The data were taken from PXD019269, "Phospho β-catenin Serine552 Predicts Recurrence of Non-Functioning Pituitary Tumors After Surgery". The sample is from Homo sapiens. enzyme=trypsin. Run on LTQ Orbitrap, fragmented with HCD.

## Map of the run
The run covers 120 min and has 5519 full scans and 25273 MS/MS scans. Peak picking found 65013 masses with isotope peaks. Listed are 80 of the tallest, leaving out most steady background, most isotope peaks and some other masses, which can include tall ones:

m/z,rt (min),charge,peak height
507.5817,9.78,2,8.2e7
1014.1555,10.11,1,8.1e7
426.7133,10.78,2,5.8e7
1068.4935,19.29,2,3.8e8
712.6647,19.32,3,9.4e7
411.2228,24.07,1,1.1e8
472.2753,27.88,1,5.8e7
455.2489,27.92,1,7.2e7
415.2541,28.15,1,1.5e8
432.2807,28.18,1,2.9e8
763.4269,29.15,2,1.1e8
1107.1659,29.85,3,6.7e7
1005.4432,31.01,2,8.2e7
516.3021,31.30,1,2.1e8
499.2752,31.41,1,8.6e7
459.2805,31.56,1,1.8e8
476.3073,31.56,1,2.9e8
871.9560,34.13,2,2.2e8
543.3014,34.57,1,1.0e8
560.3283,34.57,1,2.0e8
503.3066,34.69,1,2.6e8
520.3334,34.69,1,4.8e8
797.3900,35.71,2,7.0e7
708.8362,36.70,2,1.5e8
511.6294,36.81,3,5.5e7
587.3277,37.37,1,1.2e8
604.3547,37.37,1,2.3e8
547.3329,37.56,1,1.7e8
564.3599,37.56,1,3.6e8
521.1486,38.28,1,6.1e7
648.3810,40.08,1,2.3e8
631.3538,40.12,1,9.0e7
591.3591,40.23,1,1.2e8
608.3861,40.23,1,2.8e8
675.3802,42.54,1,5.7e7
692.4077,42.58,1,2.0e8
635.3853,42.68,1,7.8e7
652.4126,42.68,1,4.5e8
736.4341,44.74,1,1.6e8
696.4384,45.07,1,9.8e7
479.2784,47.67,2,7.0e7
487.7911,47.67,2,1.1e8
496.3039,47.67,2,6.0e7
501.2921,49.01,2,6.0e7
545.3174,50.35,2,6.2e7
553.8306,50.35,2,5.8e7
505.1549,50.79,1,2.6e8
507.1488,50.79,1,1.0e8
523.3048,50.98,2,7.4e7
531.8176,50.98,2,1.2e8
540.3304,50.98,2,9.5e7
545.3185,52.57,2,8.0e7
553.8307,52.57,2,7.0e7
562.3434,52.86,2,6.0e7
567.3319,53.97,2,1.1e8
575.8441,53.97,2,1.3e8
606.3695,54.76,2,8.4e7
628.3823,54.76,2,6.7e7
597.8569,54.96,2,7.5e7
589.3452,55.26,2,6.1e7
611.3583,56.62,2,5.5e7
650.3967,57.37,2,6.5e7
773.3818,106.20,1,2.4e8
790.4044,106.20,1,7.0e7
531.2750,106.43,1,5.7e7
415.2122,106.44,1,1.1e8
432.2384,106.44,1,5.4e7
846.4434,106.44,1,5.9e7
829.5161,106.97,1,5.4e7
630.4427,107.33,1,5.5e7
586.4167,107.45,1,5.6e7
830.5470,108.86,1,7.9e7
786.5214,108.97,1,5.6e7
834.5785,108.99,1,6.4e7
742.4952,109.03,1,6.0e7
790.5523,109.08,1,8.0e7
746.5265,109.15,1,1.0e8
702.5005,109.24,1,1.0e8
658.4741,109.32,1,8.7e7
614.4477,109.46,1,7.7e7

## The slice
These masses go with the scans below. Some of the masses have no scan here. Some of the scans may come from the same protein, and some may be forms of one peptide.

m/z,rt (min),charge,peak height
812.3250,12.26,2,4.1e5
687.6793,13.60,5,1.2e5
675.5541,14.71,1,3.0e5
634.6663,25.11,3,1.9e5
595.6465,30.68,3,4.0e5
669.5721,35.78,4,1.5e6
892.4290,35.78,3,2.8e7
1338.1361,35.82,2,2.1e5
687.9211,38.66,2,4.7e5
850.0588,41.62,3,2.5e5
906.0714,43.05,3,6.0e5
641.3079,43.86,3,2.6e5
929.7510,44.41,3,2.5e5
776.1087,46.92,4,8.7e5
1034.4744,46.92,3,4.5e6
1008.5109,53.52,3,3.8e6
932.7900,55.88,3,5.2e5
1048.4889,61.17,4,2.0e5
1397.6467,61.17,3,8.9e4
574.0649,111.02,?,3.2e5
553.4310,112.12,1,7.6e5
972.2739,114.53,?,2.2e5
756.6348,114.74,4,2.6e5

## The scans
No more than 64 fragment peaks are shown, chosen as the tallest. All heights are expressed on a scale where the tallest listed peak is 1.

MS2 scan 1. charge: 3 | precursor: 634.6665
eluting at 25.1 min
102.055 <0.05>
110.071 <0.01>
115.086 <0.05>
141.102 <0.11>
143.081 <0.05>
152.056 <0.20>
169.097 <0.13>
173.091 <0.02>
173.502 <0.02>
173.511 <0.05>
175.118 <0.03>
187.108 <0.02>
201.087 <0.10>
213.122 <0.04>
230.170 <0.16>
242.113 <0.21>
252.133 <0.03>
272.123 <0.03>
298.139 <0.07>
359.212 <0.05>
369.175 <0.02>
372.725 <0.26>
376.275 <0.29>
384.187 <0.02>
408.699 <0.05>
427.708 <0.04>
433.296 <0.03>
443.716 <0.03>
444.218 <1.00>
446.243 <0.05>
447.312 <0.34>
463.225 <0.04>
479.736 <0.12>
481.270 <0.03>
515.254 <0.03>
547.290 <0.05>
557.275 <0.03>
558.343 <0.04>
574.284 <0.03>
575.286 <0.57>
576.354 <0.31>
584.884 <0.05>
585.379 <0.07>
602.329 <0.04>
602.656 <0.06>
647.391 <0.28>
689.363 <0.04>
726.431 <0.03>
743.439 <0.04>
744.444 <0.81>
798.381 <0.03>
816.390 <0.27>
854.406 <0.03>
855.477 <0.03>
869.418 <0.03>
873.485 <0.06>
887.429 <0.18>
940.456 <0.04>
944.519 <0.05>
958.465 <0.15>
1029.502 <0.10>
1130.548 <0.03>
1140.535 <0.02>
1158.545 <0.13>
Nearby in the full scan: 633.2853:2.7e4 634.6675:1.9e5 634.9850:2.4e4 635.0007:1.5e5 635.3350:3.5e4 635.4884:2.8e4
Potential peptides: {"[TMT6plex]-ESEP[Oxidation]QAAAEPAEAK[TMT6plex]": "75%"}
Protein: Brain acid soluble protein 1 (BASP1, P80723), if the peptide is right
Fragment annotation: 376.275 -> y1, 447.312 -> y2, 576.354 -> y3, 647.391 -> y4, 744.444 -> y5, 372.725 -> y5(2+), 873.485 -> y6, 944.519 -> y7, 359.212 -> b1, 446.243 -> b2, 575.286 -> b3, 816.390 -> b5, 887.429 -> b6, 958.465 -> b7, 1029.502 -> b8, 1158.545 -> b9, 558.343 -> y3-18, 726.431 -> y5-18, 855.477 -> y6-18, 557.275 -> b3-18, 798.381 -> b5-18, 869.418 -> b6-18, 940.456 -> b7-18, 1140.535 -> b9-18, 547.290 -> a3, 1130.548 -> a9, 115.086 -> int. AA-28, 141.102 -> int. PA-28, 143.081 -> int. AA, 169.097 -> int. PA, 173.091 -> int. AE-28, 201.087 -> int. AE, 242.113 -> int. P[Oxidation]Q, 272.123 -> int. AAE, 298.139 -> int. AEP, 369.175 -> int. AAEP, 384.187 -> int. P[Oxidation]QAA, 102.055 -> imm. E, 230.170 -> cleaved tag

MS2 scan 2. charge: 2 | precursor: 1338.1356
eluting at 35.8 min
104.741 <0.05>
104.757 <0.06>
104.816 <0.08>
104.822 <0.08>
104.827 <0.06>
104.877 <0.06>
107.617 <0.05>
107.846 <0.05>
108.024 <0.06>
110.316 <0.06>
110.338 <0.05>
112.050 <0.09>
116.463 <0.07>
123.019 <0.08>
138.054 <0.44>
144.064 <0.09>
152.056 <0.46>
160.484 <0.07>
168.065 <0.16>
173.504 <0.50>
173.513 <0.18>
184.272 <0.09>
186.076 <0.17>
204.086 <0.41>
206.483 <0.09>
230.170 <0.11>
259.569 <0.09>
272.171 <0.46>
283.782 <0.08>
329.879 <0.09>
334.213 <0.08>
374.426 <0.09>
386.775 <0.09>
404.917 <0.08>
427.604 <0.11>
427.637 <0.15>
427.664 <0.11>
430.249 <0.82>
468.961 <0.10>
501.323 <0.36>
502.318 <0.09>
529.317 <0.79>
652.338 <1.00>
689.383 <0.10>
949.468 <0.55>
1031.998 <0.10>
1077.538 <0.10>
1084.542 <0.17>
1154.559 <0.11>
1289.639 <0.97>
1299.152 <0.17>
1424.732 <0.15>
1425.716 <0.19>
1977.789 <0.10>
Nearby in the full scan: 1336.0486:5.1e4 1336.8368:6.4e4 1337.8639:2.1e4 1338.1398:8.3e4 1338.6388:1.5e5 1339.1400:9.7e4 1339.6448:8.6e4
Potential peptides: {"[TMT6plex]-AEVPGATGGDS[Phospho]PHLQPAEPPGEPR": "90%"}
Protein: Myelin expression factor 2 (MYEF2, Q9P2K5)
Fragment annotation: 272.171 -> y2, 652.338 -> y6, 949.468 -> y9, 1077.538 -> y10, 1424.732 -> y13, 430.249 -> b2, 529.317 -> b3, 1084.542 -> b10, 501.323 -> a3, 230.170 -> cleaved tag

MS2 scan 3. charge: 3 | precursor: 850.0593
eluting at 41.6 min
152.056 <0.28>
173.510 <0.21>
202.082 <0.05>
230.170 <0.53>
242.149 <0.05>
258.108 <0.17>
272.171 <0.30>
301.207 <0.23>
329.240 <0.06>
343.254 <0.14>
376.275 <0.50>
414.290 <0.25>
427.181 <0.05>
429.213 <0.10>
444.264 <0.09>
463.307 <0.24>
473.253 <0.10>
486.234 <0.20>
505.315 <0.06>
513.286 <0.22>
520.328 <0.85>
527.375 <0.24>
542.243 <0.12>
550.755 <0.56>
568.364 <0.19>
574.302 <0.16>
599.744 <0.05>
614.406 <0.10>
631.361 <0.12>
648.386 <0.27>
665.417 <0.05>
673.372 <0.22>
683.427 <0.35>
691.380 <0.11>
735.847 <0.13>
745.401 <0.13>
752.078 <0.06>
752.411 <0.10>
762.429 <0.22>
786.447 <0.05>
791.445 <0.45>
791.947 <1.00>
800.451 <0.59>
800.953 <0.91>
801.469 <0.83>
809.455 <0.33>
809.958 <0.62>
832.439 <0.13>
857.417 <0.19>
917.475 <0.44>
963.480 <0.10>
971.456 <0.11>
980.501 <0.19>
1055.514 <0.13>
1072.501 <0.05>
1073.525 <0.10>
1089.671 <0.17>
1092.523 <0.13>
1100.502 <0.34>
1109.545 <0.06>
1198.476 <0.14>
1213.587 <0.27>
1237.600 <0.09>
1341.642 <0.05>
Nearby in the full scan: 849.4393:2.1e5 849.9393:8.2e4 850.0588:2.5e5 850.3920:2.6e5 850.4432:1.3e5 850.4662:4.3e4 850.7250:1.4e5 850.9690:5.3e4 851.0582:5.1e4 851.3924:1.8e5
Potential peptides: {"[TMT6plex]-DQTVS[Phospho]DNELQEMSNQGSK[TMT6plex]": "99%"}
Protein: Clusterin (CLU, P10909)
Fragment annotation: 376.275 -> y1, 463.307 -> y2, 520.328 -> y3, 648.386 -> y4, 762.429 -> y5, 980.501 -> y7, 1109.545 -> y8, 1237.600 -> y9, 473.253 -> b2, 574.302 -> b3, 673.372 -> b4, 1198.476 -> b8, 631.361 -> y4-17, 745.401 -> y5-17, 832.439 -> y6-17, 963.480 -> y7-17, 1092.523 -> y8-17, 857.417 -> b6-98, 971.456 -> b7-98, 1100.502 -> b8-98, 1213.587 -> b9-98, 1341.642 -> b10-98, 230.170 -> cleaved tag

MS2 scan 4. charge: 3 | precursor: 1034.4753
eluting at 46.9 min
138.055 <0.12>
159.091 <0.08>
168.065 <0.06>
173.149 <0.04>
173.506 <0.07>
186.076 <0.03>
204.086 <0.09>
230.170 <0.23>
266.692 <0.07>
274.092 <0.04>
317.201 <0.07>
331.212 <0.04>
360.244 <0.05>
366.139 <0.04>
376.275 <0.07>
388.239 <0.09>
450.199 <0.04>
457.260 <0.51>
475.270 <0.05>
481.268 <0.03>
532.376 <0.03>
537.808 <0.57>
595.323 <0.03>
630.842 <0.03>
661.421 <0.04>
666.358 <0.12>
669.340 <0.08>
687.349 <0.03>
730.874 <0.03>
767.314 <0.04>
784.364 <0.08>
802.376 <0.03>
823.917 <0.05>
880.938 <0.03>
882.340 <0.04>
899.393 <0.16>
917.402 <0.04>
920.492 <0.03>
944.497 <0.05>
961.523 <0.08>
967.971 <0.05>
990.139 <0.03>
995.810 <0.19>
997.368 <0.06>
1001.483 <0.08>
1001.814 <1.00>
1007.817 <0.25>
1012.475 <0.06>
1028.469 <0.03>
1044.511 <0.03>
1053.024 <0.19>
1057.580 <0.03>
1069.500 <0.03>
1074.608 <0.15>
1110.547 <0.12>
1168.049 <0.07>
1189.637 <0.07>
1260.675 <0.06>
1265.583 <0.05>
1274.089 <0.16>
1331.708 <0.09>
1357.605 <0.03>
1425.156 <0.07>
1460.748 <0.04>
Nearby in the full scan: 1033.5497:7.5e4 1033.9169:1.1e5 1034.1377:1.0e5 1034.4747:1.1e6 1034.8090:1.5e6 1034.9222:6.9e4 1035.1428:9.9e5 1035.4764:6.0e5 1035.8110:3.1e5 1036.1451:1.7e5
Potential peptides: {"[TMT6plex]-SAS[Phospho]PDDDLGSSNWEAADLGNEERK[TMT6plex]": "99%"}
Protein: Small acidic protein (SMAP, O00193)
Fragment annotation: 376.275 -> y1, 532.376 -> y2, 266.692 -> y2(2+), 661.421 -> y3, 331.212 -> y3(2+), 961.523 -> y6, 481.268 -> y6(2+), 1074.608 -> y7, 537.808 -> y7(2+), 1189.637 -> y8, 595.323 -> y8(2+), 1260.675 -> y9, 630.842 -> y9(2+), 1331.708 -> y10, 666.358 -> y10(2+), 1460.748 -> y11, 730.874 -> y11(2+), 823.917 -> y12(2+), 880.938 -> y13(2+), 967.971 -> y15(2+), 1053.024 -> y17(2+), 1110.547 -> y18(2+), 1168.049 -> y19(2+), 1274.089 -> y21(2+), 317.201 -> b1, 388.239 -> b2, 767.314 -> b5, 882.340 -> b6, 997.368 -> b7, 944.497 -> y6-17, 1057.580 -> y7-17, 1044.511 -> y17-17(2+), 1265.583 -> y21-17(2+), 457.260 -> b3-98, 669.340 -> b5-98, 784.364 -> b6-98, 899.393 -> b7-98, 1012.475 -> b8-98, 1069.500 -> b9-98, 360.244 -> a2, 1001.814 -> p-98(3+), 1028.469 -> p-18(3+), 159.091 -> imm. W, 230.170 -> cleaved tag

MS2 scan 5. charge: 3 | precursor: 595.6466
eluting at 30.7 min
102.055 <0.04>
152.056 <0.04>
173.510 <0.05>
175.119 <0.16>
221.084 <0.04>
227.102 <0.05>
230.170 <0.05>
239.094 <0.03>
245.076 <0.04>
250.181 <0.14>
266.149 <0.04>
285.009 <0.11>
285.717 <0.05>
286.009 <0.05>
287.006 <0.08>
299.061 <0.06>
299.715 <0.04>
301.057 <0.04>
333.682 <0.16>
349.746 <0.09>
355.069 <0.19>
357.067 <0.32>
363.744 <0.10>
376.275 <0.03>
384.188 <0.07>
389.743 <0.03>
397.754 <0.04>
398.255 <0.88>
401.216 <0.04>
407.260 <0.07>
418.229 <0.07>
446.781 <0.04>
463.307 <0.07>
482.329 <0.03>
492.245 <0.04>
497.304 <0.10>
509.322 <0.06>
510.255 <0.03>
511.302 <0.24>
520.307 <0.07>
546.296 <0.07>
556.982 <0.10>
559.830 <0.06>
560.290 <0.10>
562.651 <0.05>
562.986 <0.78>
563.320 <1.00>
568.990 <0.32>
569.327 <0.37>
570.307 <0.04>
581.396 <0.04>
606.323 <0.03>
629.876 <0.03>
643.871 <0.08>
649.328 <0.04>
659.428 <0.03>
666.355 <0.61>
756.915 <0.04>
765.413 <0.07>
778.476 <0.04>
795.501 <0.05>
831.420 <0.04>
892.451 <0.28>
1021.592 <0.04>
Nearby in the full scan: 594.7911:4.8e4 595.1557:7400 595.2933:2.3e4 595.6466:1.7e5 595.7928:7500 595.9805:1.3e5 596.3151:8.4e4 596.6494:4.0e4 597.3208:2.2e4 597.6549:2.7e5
Potential peptides: {"[TMT6plex]-LRVQS[Phospho]PEPPAPER": "99%"}
Protein: Protein scribble homolog (SCRIB, Q14160)
Fragment annotation: 175.119 -> y1, 401.216 -> y3, 666.355 -> y6, 333.682 -> y6(2+), 892.451 -> y8, 250.181 -> b2(2+), 299.715 -> b3(2+), 363.744 -> b4(2+), 560.290 -> b7(2+), 384.188 -> y3-17, 649.328 -> y6-17, 482.329 -> b2-17, 581.396 -> b3-17, 795.501 -> b5-98, 398.255 -> b5-98(2+), 446.781 -> b6-98(2+), 1021.592 -> b7-98, 511.302 -> b7-98(2+), 559.830 -> b8-98(2+), 643.871 -> b10-98(2+), 756.915 -> b12-98(2+), 562.986 -> p-98(3+), 227.102 -> int. PE, 266.149 -> int. PPA, 492.245 -> int. PEPPA, 102.055 -> imm. E, 230.170 -> cleaved tag, 563.320 -> p-98(3+) iso1

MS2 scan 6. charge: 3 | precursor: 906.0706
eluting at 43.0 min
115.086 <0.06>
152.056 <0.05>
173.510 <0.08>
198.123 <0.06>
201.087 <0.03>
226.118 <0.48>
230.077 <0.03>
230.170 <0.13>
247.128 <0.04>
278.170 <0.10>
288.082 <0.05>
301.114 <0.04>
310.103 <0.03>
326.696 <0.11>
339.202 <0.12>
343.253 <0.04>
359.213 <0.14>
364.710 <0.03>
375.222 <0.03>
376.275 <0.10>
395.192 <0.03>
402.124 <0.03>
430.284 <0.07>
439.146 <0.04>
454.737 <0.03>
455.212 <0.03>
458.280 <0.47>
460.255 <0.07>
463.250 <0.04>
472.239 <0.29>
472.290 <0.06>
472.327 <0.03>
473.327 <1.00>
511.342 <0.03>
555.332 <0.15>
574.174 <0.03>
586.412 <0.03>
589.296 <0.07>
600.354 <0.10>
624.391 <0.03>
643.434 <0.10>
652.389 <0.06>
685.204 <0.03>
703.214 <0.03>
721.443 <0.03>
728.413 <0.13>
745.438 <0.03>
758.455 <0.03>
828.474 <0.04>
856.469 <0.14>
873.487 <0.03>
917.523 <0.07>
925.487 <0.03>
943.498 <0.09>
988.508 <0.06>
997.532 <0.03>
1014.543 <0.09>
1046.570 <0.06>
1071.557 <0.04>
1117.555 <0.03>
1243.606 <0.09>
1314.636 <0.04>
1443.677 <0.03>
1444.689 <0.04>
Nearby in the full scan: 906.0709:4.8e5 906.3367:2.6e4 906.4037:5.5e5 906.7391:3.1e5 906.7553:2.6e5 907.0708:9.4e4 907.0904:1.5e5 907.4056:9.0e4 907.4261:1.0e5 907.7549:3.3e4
Potential peptides: {"[TMT6plex]-LEQQQSAGGDAEGGGDDGDEVPQID": "99%"}
Protein: Cytoskeleton-associated protein 5 (CKAP5, Q14008)
Fragment annotation: 247.128 -> y2, 472.239 -> y4, 343.253 -> b1, 472.290 -> b2, 600.354 -> b3, 728.413 -> b4, 856.469 -> b5, 943.498 -> b6, 1014.543 -> b7, 1071.557 -> b8, 1243.606 -> b10, 1314.636 -> b11, 1443.677 -> b12, 455.212 -> y4-17, 925.487 -> b6-18, 828.474 -> a5, 230.077 -> int. GGD, 288.082 -> int. GDD, 301.114 -> int. AGGD, 339.202 -> int. PQI, 230.170 -> cleaved tag, 1444.689 -> b12 iso1

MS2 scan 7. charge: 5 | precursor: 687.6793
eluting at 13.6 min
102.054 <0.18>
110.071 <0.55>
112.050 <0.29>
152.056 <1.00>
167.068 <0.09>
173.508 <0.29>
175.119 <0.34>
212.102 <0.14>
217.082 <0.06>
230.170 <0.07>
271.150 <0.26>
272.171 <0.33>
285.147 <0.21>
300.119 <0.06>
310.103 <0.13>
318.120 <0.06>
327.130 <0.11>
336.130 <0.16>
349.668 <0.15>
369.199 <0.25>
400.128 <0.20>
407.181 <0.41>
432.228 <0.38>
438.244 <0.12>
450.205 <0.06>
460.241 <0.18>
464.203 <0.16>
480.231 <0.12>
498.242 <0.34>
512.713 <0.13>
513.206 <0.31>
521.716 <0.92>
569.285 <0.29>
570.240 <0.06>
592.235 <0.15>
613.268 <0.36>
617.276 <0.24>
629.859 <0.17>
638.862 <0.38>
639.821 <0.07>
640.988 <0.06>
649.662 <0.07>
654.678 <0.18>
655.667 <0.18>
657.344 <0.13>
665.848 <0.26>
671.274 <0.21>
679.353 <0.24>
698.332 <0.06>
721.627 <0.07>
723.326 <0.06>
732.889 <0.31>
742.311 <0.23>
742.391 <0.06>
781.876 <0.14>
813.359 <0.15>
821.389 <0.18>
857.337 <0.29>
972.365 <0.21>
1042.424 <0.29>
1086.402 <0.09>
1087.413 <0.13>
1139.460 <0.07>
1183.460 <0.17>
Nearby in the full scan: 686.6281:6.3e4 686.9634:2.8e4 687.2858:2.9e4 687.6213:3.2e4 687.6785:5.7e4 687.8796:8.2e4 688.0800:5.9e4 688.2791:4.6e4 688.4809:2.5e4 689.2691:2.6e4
Potential peptides: {"[TMT6plex]-SDHEDNDPSDVDQHSGSEAPNDDEDEGHR": "99%"}
Protein: RNA polymerase-associated protein LEO1 (LEO1, Q8WVC0)
Fragment annotation: 175.119 -> y1, 369.199 -> y3, 498.242 -> y4, 613.268 -> y5, 742.311 -> y6, 857.337 -> y7, 972.365 -> y8, 1086.402 -> y9, 1183.460 -> y10, 592.235 -> y10(2+), 432.228 -> b2, 569.285 -> b3, 285.147 -> b3(2+), 698.332 -> b4, 349.668 -> b4(2+), 813.359 -> b5, 407.181 -> b5(2+), 464.203 -> b6(2+), 1042.424 -> b7, 521.716 -> b7(2+), 570.240 -> b8(2+), 671.274 -> b10(2+), 1087.413 -> b28(3+), 480.231 -> y4-18, 512.713 -> b7-18(2+), 513.206 -> b7-17(2+), 212.102 -> int. PN, 217.082 -> int. SE, 300.119 -> int. DPS, 327.130 -> int. NDP, 102.054 -> imm. E, 110.071 -> imm. H, 230.170 -> cleaved tag

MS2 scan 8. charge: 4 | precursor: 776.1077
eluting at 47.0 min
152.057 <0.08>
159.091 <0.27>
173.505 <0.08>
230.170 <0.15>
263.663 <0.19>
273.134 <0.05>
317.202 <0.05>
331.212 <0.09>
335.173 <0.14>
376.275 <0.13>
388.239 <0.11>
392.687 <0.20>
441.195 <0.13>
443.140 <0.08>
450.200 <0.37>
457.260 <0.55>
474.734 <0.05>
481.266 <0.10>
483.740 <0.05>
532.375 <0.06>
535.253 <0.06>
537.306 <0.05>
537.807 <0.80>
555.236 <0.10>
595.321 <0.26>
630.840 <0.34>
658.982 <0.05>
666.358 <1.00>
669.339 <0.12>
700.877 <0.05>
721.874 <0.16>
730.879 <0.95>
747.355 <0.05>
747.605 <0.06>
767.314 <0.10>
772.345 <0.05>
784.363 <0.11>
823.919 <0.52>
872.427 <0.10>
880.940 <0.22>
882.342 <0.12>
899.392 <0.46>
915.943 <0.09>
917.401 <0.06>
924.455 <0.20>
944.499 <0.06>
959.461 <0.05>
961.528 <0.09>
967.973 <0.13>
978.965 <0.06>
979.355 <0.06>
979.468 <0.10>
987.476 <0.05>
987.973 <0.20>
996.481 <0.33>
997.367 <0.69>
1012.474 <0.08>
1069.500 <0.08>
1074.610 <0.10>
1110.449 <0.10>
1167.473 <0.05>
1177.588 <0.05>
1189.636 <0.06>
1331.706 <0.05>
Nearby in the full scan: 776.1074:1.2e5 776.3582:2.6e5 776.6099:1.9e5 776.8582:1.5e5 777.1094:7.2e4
The same neutral mass as scan 4, in a different charge state and at about the same time. Recurring here: that scan's y8(2+), y9(2+), y10, y10(2+), y11(2+), y12(2+), y13(2+) and y15(2+).
Potential peptides: {"[TMT6plex]-SAS[Phospho]PDDDLGSSNWEAADLGNEERK[TMT6plex]": "99%"}
Protein: Small acidic protein (SMAP, O00193)
Fragment annotation: 376.275 -> y1, 532.375 -> y2, 331.212 -> y3(2+), 961.528 -> y6, 481.266 -> y6(2+), 1074.610 -> y7, 537.807 -> y7(2+), 1189.636 -> y8, 595.321 -> y8(2+), 630.840 -> y9(2+), 1331.706 -> y10, 666.358 -> y10(2+), 730.879 -> y11(2+), 823.919 -> y12(2+), 880.940 -> y13(2+), 924.455 -> y14(2+), 967.973 -> y15(2+), 996.481 -> y16(2+), 317.202 -> b1, 388.239 -> b2, 555.236 -> b3, 767.314 -> b5, 882.342 -> b6, 997.367 -> b7, 1110.449 -> b8, 1167.473 -> b9, 944.499 -> y6-17, 721.874 -> y11-18(2+), 872.427 -> y13-17(2+), 915.943 -> y14-17(2+), 959.461 -> y15-17(2+), 987.476 -> y16-18(2+), 987.973 -> y16-17(2+), 457.260 -> b3-98, 669.339 -> b5-98, 784.363 -> b6-98, 899.392 -> b7-98, 979.355 -> b7-18, 1012.474 -> b8-98, 1069.500 -> b9-98, 443.140 -> int. PDDD, 159.091 -> imm. W, 230.170 -> cleaved tag

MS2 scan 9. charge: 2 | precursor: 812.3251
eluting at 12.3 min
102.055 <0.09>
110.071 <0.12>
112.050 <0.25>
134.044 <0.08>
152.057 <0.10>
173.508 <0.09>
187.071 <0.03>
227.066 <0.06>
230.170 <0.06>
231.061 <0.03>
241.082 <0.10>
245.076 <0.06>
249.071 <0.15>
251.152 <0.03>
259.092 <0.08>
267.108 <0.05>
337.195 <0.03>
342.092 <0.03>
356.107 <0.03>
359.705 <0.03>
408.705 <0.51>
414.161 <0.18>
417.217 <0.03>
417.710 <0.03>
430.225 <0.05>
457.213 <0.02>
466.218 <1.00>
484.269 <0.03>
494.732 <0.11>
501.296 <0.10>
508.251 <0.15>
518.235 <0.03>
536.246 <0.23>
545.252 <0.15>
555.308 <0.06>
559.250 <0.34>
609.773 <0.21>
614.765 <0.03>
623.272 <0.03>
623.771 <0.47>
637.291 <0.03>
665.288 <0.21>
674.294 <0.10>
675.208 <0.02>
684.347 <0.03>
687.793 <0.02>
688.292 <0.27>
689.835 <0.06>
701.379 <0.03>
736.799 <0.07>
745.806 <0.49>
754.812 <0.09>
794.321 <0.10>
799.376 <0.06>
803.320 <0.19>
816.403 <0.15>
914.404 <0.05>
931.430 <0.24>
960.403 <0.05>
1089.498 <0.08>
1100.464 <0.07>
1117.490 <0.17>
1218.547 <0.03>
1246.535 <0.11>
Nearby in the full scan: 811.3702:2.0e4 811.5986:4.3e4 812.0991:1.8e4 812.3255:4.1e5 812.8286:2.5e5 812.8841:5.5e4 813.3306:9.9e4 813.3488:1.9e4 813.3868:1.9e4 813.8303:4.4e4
Potential peptides: {"[TMT6plex]-RDAEDDGEEEDD": "99%"}
Protein: Acidic leucine-rich nuclear phosphoprotein 32 family member E (ANP32E, Q9BTT0)
Fragment annotation: 134.044 -> y1, 249.071 -> y2, 501.296 -> b2, 701.379 -> b4, 816.403 -> b5, 931.430 -> b6, 466.218 -> b6(2+), 494.732 -> b7(2+), 1117.490 -> b8, 559.250 -> b8(2+), 1246.535 -> b9, 623.771 -> b9(2+), 688.292 -> b10(2+), 745.806 -> b11(2+), 231.061 -> y2-18, 675.208 -> y6-18, 484.269 -> b2-17, 555.308 -> b3-17, 684.347 -> b4-17, 799.376 -> b5-17, 914.404 -> b6-17, 457.213 -> b6-18(2+), 1100.464 -> b8-17, 614.765 -> b9-18(2+), 736.799 -> b11-18(2+), 1089.498 -> a8, 1218.547 -> a9, 803.320 -> p-18(2+), 187.071 -> int. DA, 227.066 -> int. ED-18, 241.082 -> int. EE-18, 245.076 -> int. ED, 259.092 -> int. EE, 102.055 -> imm. E, 230.170 -> cleaved tag

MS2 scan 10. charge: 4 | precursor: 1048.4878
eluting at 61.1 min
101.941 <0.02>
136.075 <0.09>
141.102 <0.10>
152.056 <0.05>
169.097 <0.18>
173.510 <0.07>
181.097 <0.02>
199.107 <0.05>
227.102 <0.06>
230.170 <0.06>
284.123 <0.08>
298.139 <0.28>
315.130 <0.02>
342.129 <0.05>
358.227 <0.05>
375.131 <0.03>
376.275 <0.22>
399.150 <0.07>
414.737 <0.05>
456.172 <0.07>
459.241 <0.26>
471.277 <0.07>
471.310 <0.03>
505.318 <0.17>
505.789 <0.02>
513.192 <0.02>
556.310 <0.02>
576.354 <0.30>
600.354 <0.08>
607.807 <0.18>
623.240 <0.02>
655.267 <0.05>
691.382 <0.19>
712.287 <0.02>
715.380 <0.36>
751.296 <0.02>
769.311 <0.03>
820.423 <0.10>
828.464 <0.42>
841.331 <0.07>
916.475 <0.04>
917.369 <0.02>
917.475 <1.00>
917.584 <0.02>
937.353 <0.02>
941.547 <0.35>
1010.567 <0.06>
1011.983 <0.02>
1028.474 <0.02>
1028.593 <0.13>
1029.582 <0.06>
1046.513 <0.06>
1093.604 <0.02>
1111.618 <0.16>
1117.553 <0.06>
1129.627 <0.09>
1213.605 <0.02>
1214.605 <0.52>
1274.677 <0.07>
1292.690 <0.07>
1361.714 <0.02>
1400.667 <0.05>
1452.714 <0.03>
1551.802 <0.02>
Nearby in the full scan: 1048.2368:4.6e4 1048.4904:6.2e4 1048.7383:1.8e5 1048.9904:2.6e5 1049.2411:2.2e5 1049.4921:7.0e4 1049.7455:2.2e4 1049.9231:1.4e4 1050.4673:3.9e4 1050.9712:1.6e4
Potential peptides: {"[TMT6plex]-QLEDILSTYC[Carbamidomethyl]VDNNQGGPGEDGAQGEPAEPEDAEK[TMT6plex]": "99%"}
Protein: Alpha-taxilin (TXLNA, P40222)
Fragment annotation: 376.275 -> y1, 505.318 -> y2, 576.354 -> y3, 691.382 -> y4, 820.423 -> y5, 917.475 -> y6, 459.241 -> y6(2+), 1046.513 -> y7, 1117.553 -> y8, 1214.605 -> y9, 607.807 -> y9(2+), 1400.667 -> y11, 358.227 -> b1, 471.310 -> b2, 600.354 -> b3, 715.380 -> b4, 828.464 -> b5, 941.547 -> b6, 1129.627 -> b8, 1292.690 -> b9, 1452.714 -> b10, 1010.567 -> b7-18, 1111.618 -> b8-18, 1274.677 -> b9-18, 141.102 -> int. PA-28, 169.097 -> int. PA, 199.107 -> int. EP-28, 227.102 -> int. EP, 284.123 -> int. PGE, 298.139 -> int. EPA, 315.130 -> int. QGE, 342.129 -> int. PED, 375.131 -> int. C[Carbamidomethyl]VD, 399.150 -> int. PGED, 456.172 -> int. PGEDG, 136.075 -> imm. Y, 230.170 -> cleaved tag

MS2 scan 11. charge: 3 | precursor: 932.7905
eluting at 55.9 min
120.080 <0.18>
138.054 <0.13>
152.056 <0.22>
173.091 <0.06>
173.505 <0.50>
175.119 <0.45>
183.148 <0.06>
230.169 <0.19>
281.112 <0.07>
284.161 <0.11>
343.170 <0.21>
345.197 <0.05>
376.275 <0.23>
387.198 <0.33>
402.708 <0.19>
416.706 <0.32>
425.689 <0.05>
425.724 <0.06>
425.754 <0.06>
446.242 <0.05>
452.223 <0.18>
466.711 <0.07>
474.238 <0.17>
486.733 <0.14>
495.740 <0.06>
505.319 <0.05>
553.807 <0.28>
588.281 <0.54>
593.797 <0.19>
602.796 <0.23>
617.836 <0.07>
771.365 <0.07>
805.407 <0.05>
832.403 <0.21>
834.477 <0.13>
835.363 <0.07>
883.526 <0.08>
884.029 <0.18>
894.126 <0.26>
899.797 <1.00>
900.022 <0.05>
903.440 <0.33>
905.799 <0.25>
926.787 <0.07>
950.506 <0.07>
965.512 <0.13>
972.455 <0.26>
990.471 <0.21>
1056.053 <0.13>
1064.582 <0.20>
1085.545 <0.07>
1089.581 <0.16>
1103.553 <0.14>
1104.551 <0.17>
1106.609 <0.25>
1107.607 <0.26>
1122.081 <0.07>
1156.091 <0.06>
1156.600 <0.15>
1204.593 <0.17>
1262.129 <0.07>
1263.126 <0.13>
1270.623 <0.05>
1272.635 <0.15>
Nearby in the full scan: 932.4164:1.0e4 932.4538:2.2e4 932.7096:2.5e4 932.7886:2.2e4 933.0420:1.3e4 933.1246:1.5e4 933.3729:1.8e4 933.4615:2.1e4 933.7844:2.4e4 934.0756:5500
Potential peptides: {"[TMT6plex]-DENPFASLTATSQPIAAAARS[Phospho]PDR picked at isotope +1": "99%"}
Protein: Ubiquitin conjugation factor E4 B (UBE4B, O95155)
Fragment annotation: 175.119 -> y1, 387.198 -> y3, 602.796 -> y11(2+), 1104.551 -> y21(2+), 345.197 -> b1, 474.238 -> b2, 588.281 -> b3, 832.403 -> b5, 903.440 -> b6, 990.471 -> b7, 1103.553 -> b8, 1204.593 -> b9, 1106.609 -> y11-98, 553.807 -> y11-98(2+), 617.836 -> y12-98(2+), 972.455 -> b7-18, 1085.545 -> b8-18, 1156.091 -> b21-98(2+), 1262.129 -> b23-98(2+), 446.242 -> a2, 899.797 -> p-98(3+), 926.787 -> p-17(3+), 173.091 -> int. TA, 120.080 -> imm. F, 230.169 -> cleaved tag, 1107.607 -> y11-98 iso1, 1156.600 -> b21-98(2+) iso1

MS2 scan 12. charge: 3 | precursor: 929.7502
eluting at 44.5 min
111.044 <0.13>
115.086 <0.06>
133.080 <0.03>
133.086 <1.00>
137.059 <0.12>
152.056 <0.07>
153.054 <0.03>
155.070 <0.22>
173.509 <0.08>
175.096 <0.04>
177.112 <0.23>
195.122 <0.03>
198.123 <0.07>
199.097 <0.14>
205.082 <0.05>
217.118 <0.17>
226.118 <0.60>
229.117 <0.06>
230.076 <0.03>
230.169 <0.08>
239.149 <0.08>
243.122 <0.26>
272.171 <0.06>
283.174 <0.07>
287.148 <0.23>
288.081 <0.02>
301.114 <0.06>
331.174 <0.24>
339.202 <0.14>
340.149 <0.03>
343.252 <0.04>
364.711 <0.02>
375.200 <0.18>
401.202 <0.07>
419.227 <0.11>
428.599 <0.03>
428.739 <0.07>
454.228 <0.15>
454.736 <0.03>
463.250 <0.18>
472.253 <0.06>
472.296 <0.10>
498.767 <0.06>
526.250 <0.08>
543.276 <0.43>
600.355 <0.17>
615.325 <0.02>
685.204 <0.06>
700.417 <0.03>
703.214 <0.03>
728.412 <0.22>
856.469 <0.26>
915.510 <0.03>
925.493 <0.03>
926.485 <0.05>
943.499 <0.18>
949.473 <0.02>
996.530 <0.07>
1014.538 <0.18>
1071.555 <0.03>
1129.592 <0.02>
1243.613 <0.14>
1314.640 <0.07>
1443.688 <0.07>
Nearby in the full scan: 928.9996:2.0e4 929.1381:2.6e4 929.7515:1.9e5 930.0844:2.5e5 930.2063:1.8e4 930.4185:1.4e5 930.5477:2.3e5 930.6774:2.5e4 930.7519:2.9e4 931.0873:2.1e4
Compared with scan 6, the neutral mass is about 71.04 Da heavier. The peaks in common include that scan's b4, b5, b6, b7, b8, b10, b11 and b12. Shifted by that mass: scan 6's y4 to 543.276 (y5 here).
Potential peptides: {"[TMT6plex]-LEQQQSAGGDAEGGGDDGDEVPQIDA": "99%"}
Protein: Cytoskeleton-associated protein 5 (CKAP5, Q14008)
Fragment annotation: 205.082 -> y2, 543.276 -> y5, 343.252 -> b1, 472.296 -> b2, 600.355 -> b3, 728.412 -> b4, 856.469 -> b5, 943.499 -> b6, 1014.538 -> b7, 1071.555 -> b8, 1243.613 -> b10, 1314.640 -> b11, 1443.688 -> b12, 526.250 -> y5-17, 925.493 -> b6-18, 926.485 -> b6-17, 996.530 -> b7-18, 700.417 -> a4, 915.510 -> a6, 230.076 -> int. GGD, 288.081 -> int. GDD, 301.114 -> int. AGGD, 339.202 -> int. PQI, 454.228 -> int. EVPQ, 230.169 -> cleaved tag

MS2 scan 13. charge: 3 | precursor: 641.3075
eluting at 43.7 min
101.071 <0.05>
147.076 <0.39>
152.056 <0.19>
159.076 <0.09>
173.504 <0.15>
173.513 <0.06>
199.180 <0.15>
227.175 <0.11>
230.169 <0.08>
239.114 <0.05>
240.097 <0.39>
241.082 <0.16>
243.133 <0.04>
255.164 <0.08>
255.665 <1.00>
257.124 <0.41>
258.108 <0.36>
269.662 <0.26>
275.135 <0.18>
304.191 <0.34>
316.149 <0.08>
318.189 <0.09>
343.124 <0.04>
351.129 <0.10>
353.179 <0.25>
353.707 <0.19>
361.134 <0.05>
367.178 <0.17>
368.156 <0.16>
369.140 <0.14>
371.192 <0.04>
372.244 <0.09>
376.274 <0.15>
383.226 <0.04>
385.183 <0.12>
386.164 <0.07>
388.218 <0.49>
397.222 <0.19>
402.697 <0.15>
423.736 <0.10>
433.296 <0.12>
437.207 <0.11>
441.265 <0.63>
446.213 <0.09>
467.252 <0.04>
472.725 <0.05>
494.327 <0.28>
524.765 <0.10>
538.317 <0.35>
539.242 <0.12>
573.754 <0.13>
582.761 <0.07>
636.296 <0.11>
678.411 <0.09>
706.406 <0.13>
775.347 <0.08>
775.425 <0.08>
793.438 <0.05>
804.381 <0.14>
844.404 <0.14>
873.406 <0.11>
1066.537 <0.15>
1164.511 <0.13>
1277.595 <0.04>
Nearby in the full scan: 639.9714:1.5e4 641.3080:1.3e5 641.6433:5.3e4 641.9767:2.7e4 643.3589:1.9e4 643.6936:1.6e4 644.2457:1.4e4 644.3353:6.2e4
Potential peptides: {"[TMT6plex]-AAS[Phospho]PPASASDLIEQQQ": "99%"}
Protein: Striatin-interacting protein 1 (STRIP1, Q5VSL9)
Fragment annotation: 147.076 -> y1, 275.135 -> y2, 372.244 -> b2, 539.242 -> b3, 636.296 -> b4, 804.381 -> b6, 1164.511 -> b10, 1277.595 -> b11, 257.124 -> y2-18, 258.108 -> y2-17, 385.183 -> y3-18, 386.164 -> y3-17, 441.265 -> b3-98, 538.317 -> b4-98, 706.406 -> b6-98, 793.438 -> b7-98, 873.406 -> b7-18, 1066.537 -> b10-98, 316.149 -> int. SDL, 353.179 -> int. PPAS, 361.134 -> int. SASD, 371.192 -> int. IEQ, 101.071 -> imm. Q, 230.169 -> cleaved tag

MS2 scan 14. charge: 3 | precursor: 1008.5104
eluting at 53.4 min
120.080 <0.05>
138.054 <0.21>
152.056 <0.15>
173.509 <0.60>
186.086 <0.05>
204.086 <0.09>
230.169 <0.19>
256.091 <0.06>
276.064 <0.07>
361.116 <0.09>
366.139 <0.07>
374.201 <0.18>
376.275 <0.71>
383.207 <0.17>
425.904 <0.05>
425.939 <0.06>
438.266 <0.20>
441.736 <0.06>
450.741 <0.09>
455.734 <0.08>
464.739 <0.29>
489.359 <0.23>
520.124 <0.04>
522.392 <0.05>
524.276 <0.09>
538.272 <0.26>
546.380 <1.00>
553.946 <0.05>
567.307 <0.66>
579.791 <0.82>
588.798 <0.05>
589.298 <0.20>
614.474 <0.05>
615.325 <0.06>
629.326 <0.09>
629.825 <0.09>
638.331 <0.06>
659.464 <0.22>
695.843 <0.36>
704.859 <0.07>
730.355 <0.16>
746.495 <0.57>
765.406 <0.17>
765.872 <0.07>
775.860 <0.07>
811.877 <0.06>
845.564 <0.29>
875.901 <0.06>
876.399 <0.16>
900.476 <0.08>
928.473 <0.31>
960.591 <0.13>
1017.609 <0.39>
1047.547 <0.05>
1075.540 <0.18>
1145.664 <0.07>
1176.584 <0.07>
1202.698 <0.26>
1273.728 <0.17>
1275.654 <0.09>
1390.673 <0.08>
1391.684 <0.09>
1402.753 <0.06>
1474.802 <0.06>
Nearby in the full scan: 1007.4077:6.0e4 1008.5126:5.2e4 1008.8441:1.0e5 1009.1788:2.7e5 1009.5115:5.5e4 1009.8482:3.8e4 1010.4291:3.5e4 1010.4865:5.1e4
Potential peptides: {"[TMT6plex]-AHEPTYFTVDC[Carbamidomethyl]AEAGQGDVSIGIK[TMT6plex]": "99%"}
Protein: Filamin-A (FLNA, P21333)
Fragment annotation: 376.275 -> y1, 489.359 -> y2, 546.380 -> y3, 659.464 -> y4, 746.495 -> y5, 845.564 -> y6, 960.591 -> y7, 1017.609 -> y8, 1145.664 -> y9, 1202.698 -> y10, 1273.728 -> y11, 438.266 -> b2, 567.307 -> b3, 765.406 -> b5, 383.207 -> b5(2+), 928.473 -> b6, 464.739 -> b6(2+), 1075.540 -> b7, 538.272 -> b7(2+), 1176.584 -> b8, 588.798 -> b8(2+), 1275.654 -> b9, 638.331 -> b9(2+), 1390.673 -> b10, 695.843 -> b10(2+), 775.860 -> b11(2+), 875.901 -> b13(2+), 374.201 -> b5-18(2+), 455.734 -> b6-18(2+), 579.791 -> b8-18(2+), 629.326 -> b9-18(2+), 900.476 -> a6, 1047.547 -> a7, 186.086 -> int. GQ, 276.064 -> int. DC[Carbamidomethyl], 361.116 -> int. C[Carbamidomethyl]AE, 120.080 -> imm. F, 230.169 -> cleaved tag, 629.825 -> b9-18(2+) iso1, 1391.684 -> b10 iso1

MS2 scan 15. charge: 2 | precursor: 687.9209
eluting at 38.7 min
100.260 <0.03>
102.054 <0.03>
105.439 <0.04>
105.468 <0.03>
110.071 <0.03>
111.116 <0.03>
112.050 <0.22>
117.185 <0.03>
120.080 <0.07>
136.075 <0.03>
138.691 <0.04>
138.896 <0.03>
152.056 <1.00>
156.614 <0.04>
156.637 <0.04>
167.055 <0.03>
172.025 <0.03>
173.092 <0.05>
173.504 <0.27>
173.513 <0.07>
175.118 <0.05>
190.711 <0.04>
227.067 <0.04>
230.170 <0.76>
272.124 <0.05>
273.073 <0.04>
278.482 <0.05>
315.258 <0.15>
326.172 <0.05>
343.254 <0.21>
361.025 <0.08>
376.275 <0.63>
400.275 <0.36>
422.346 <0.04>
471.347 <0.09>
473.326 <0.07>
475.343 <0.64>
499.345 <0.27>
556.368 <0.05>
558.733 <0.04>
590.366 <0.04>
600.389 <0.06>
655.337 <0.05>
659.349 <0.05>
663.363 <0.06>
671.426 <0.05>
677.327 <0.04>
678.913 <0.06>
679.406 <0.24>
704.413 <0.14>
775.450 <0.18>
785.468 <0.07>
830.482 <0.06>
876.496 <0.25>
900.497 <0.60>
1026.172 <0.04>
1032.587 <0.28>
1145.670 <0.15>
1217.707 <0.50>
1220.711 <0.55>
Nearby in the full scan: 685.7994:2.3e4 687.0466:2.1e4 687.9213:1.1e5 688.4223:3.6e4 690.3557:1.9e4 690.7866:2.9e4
Potential peptides: {"[TMT6plex]-LGVTANDVK[TMT6plex]": "99%"}
Protein: Malate dehydrogenase, cytoplasmic (MDH1, P40925)
Fragment annotation: 376.275 -> y1, 475.343 -> y2, 590.366 -> y3, 704.413 -> y4, 775.450 -> y5, 876.496 -> y6, 1032.587 -> y8, 343.254 -> b1, 400.275 -> b2, 499.345 -> b3, 600.389 -> b4, 671.426 -> b5, 785.468 -> b6, 900.497 -> b7, 315.258 -> a1, 471.347 -> a3, 678.913 -> p-18(2+), 679.406 -> p-17(2+), 173.092 -> int. TA, 230.170 -> cleaved tag

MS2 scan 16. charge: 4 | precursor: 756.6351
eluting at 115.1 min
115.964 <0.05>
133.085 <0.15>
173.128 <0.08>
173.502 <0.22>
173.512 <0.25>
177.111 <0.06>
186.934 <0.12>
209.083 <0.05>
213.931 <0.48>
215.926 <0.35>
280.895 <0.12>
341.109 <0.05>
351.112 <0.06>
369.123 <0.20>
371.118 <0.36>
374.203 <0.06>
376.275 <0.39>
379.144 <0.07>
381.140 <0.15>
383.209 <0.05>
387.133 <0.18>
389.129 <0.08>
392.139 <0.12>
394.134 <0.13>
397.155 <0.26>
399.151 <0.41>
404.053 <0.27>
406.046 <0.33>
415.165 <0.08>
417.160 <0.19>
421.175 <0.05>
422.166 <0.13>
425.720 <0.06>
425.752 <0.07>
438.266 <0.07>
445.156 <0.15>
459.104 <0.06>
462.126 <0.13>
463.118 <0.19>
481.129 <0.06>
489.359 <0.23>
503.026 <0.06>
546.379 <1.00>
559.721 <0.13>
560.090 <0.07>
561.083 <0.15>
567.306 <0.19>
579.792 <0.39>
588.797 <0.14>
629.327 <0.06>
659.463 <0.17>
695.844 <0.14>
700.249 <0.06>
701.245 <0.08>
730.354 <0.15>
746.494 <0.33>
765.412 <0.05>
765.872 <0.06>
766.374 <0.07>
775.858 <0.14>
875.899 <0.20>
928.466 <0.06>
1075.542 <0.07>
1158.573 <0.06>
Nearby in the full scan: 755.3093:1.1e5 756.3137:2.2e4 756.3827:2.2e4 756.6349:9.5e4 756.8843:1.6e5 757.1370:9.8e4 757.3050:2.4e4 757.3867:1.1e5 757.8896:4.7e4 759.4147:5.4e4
Same neutral mass as scan 14, in a different charge state, but 62 min later. Recurring here: scan 14's b10(2+), b11(2+), b13(2+), y1, y2, y3, y4 and y5.
Potential peptides: {"[TMT6plex]-AHEPTYFTVDC[Carbamidomethyl]AEAGQGDVSIGIK[TMT6plex]": "99%"}
Protein: Filamin-A (FLNA, P21333)
Fragment annotation: 376.275 -> y1, 489.359 -> y2, 546.379 -> y3, 659.463 -> y4, 746.494 -> y5, 438.266 -> b2, 567.306 -> b3, 765.412 -> b5, 383.209 -> b5(2+), 928.466 -> b6, 1075.542 -> b7, 588.797 -> b8(2+), 695.844 -> b10(2+), 775.858 -> b11(2+), 875.899 -> b13(2+), 374.203 -> b5-18(2+), 1158.573 -> b8-18, 579.792 -> b8-18(2+), 629.327 -> b9-18(2+)

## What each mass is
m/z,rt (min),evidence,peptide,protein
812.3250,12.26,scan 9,[TMT6plex]-RDAEDDGEEEDD,ANP32E
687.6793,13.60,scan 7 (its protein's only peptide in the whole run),[TMT6plex]-SDHEDNDPSDVDQHSGSEAPNDDEDEGHR,LEO1 (rests on one peptide)
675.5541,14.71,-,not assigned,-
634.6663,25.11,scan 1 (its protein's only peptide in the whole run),[TMT6plex]-ESEP[Oxidation]QAAAEPAEAK[TMT6plex] (uncertain),"BASP1, if the peptide is right (rests on one peptide)"
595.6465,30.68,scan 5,[TMT6plex]-LRVQS[Phospho]PEPPAPER,SCRIB
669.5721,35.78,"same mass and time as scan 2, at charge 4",[TMT6plex]-AEVPGATGGDS[Phospho]PHLQPAEPPGEPR,MYEF2
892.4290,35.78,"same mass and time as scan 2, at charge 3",[TMT6plex]-AEVPGATGGDS[Phospho]PHLQPAEPPGEPR,MYEF2
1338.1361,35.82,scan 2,[TMT6plex]-AEVPGATGGDS[Phospho]PHLQPAEPPGEPR,MYEF2
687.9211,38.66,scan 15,[TMT6plex]-LGVTANDVK[TMT6plex],MDH1
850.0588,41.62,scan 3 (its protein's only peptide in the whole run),[TMT6plex]-DQTVS[Phospho]DNELQEMSNQGSK[TMT6plex],CLU (rests on one peptide)
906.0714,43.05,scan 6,[TMT6plex]-LEQQQSAGGDAEGGGDDGDEVPQID,CKAP5
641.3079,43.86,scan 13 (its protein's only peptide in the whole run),[TMT6plex]-AAS[Phospho]PPASASDLIEQQQ,STRIP1 (rests on one peptide)
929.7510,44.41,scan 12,[TMT6plex]-LEQQQSAGGDAEGGGDDGDEVPQIDA,CKAP5
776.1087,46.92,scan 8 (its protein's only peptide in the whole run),[TMT6plex]-SAS[Phospho]PDDDLGSSNWEAADLGNEERK[TMT6plex],SMAP (rests on one peptide)
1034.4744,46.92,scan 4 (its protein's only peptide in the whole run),[TMT6plex]-SAS[Phospho]PDDDLGSSNWEAADLGNEERK[TMT6plex],SMAP (rests on one peptide)
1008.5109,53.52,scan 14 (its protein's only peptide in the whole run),[TMT6plex]-AHEPTYFTVDC[Carbamidomethyl]AEAGQGDVSIGIK[TMT6plex],FLNA (rests on one peptide)
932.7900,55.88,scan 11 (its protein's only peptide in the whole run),[TMT6plex]-DENPFASLTATSQPIAAAARS[Phospho]PDR picked at isotope +1,UBE4B (rests on one peptide)
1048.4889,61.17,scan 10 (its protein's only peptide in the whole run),[TMT6plex]-QLEDILSTYC[Carbamidomethyl]VDNNQGGPGEDGAQGEPAEPEDAEK[TMT6plex],TXLNA (rests on one peptide)
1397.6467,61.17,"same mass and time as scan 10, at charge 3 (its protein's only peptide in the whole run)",[TMT6plex]-QLEDILSTYC[Carbamidomethyl]VDNNQGGPGEDGAQGEPAEPEDAEK[TMT6plex],TXLNA (rests on one peptide)
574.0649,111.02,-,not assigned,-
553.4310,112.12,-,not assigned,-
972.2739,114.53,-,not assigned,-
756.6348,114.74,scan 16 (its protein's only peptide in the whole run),[TMT6plex]-AHEPTYFTVDC[Carbamidomethyl]AEAGQGDVSIGIK[TMT6plex],FLNA (rests on one peptide)

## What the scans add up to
- Scans 6 and 12: 2 peptides of Cytoskeleton-associated protein 5 (CKAP5, Q14008). These scans cover residues 242-267 of its 2032 residues.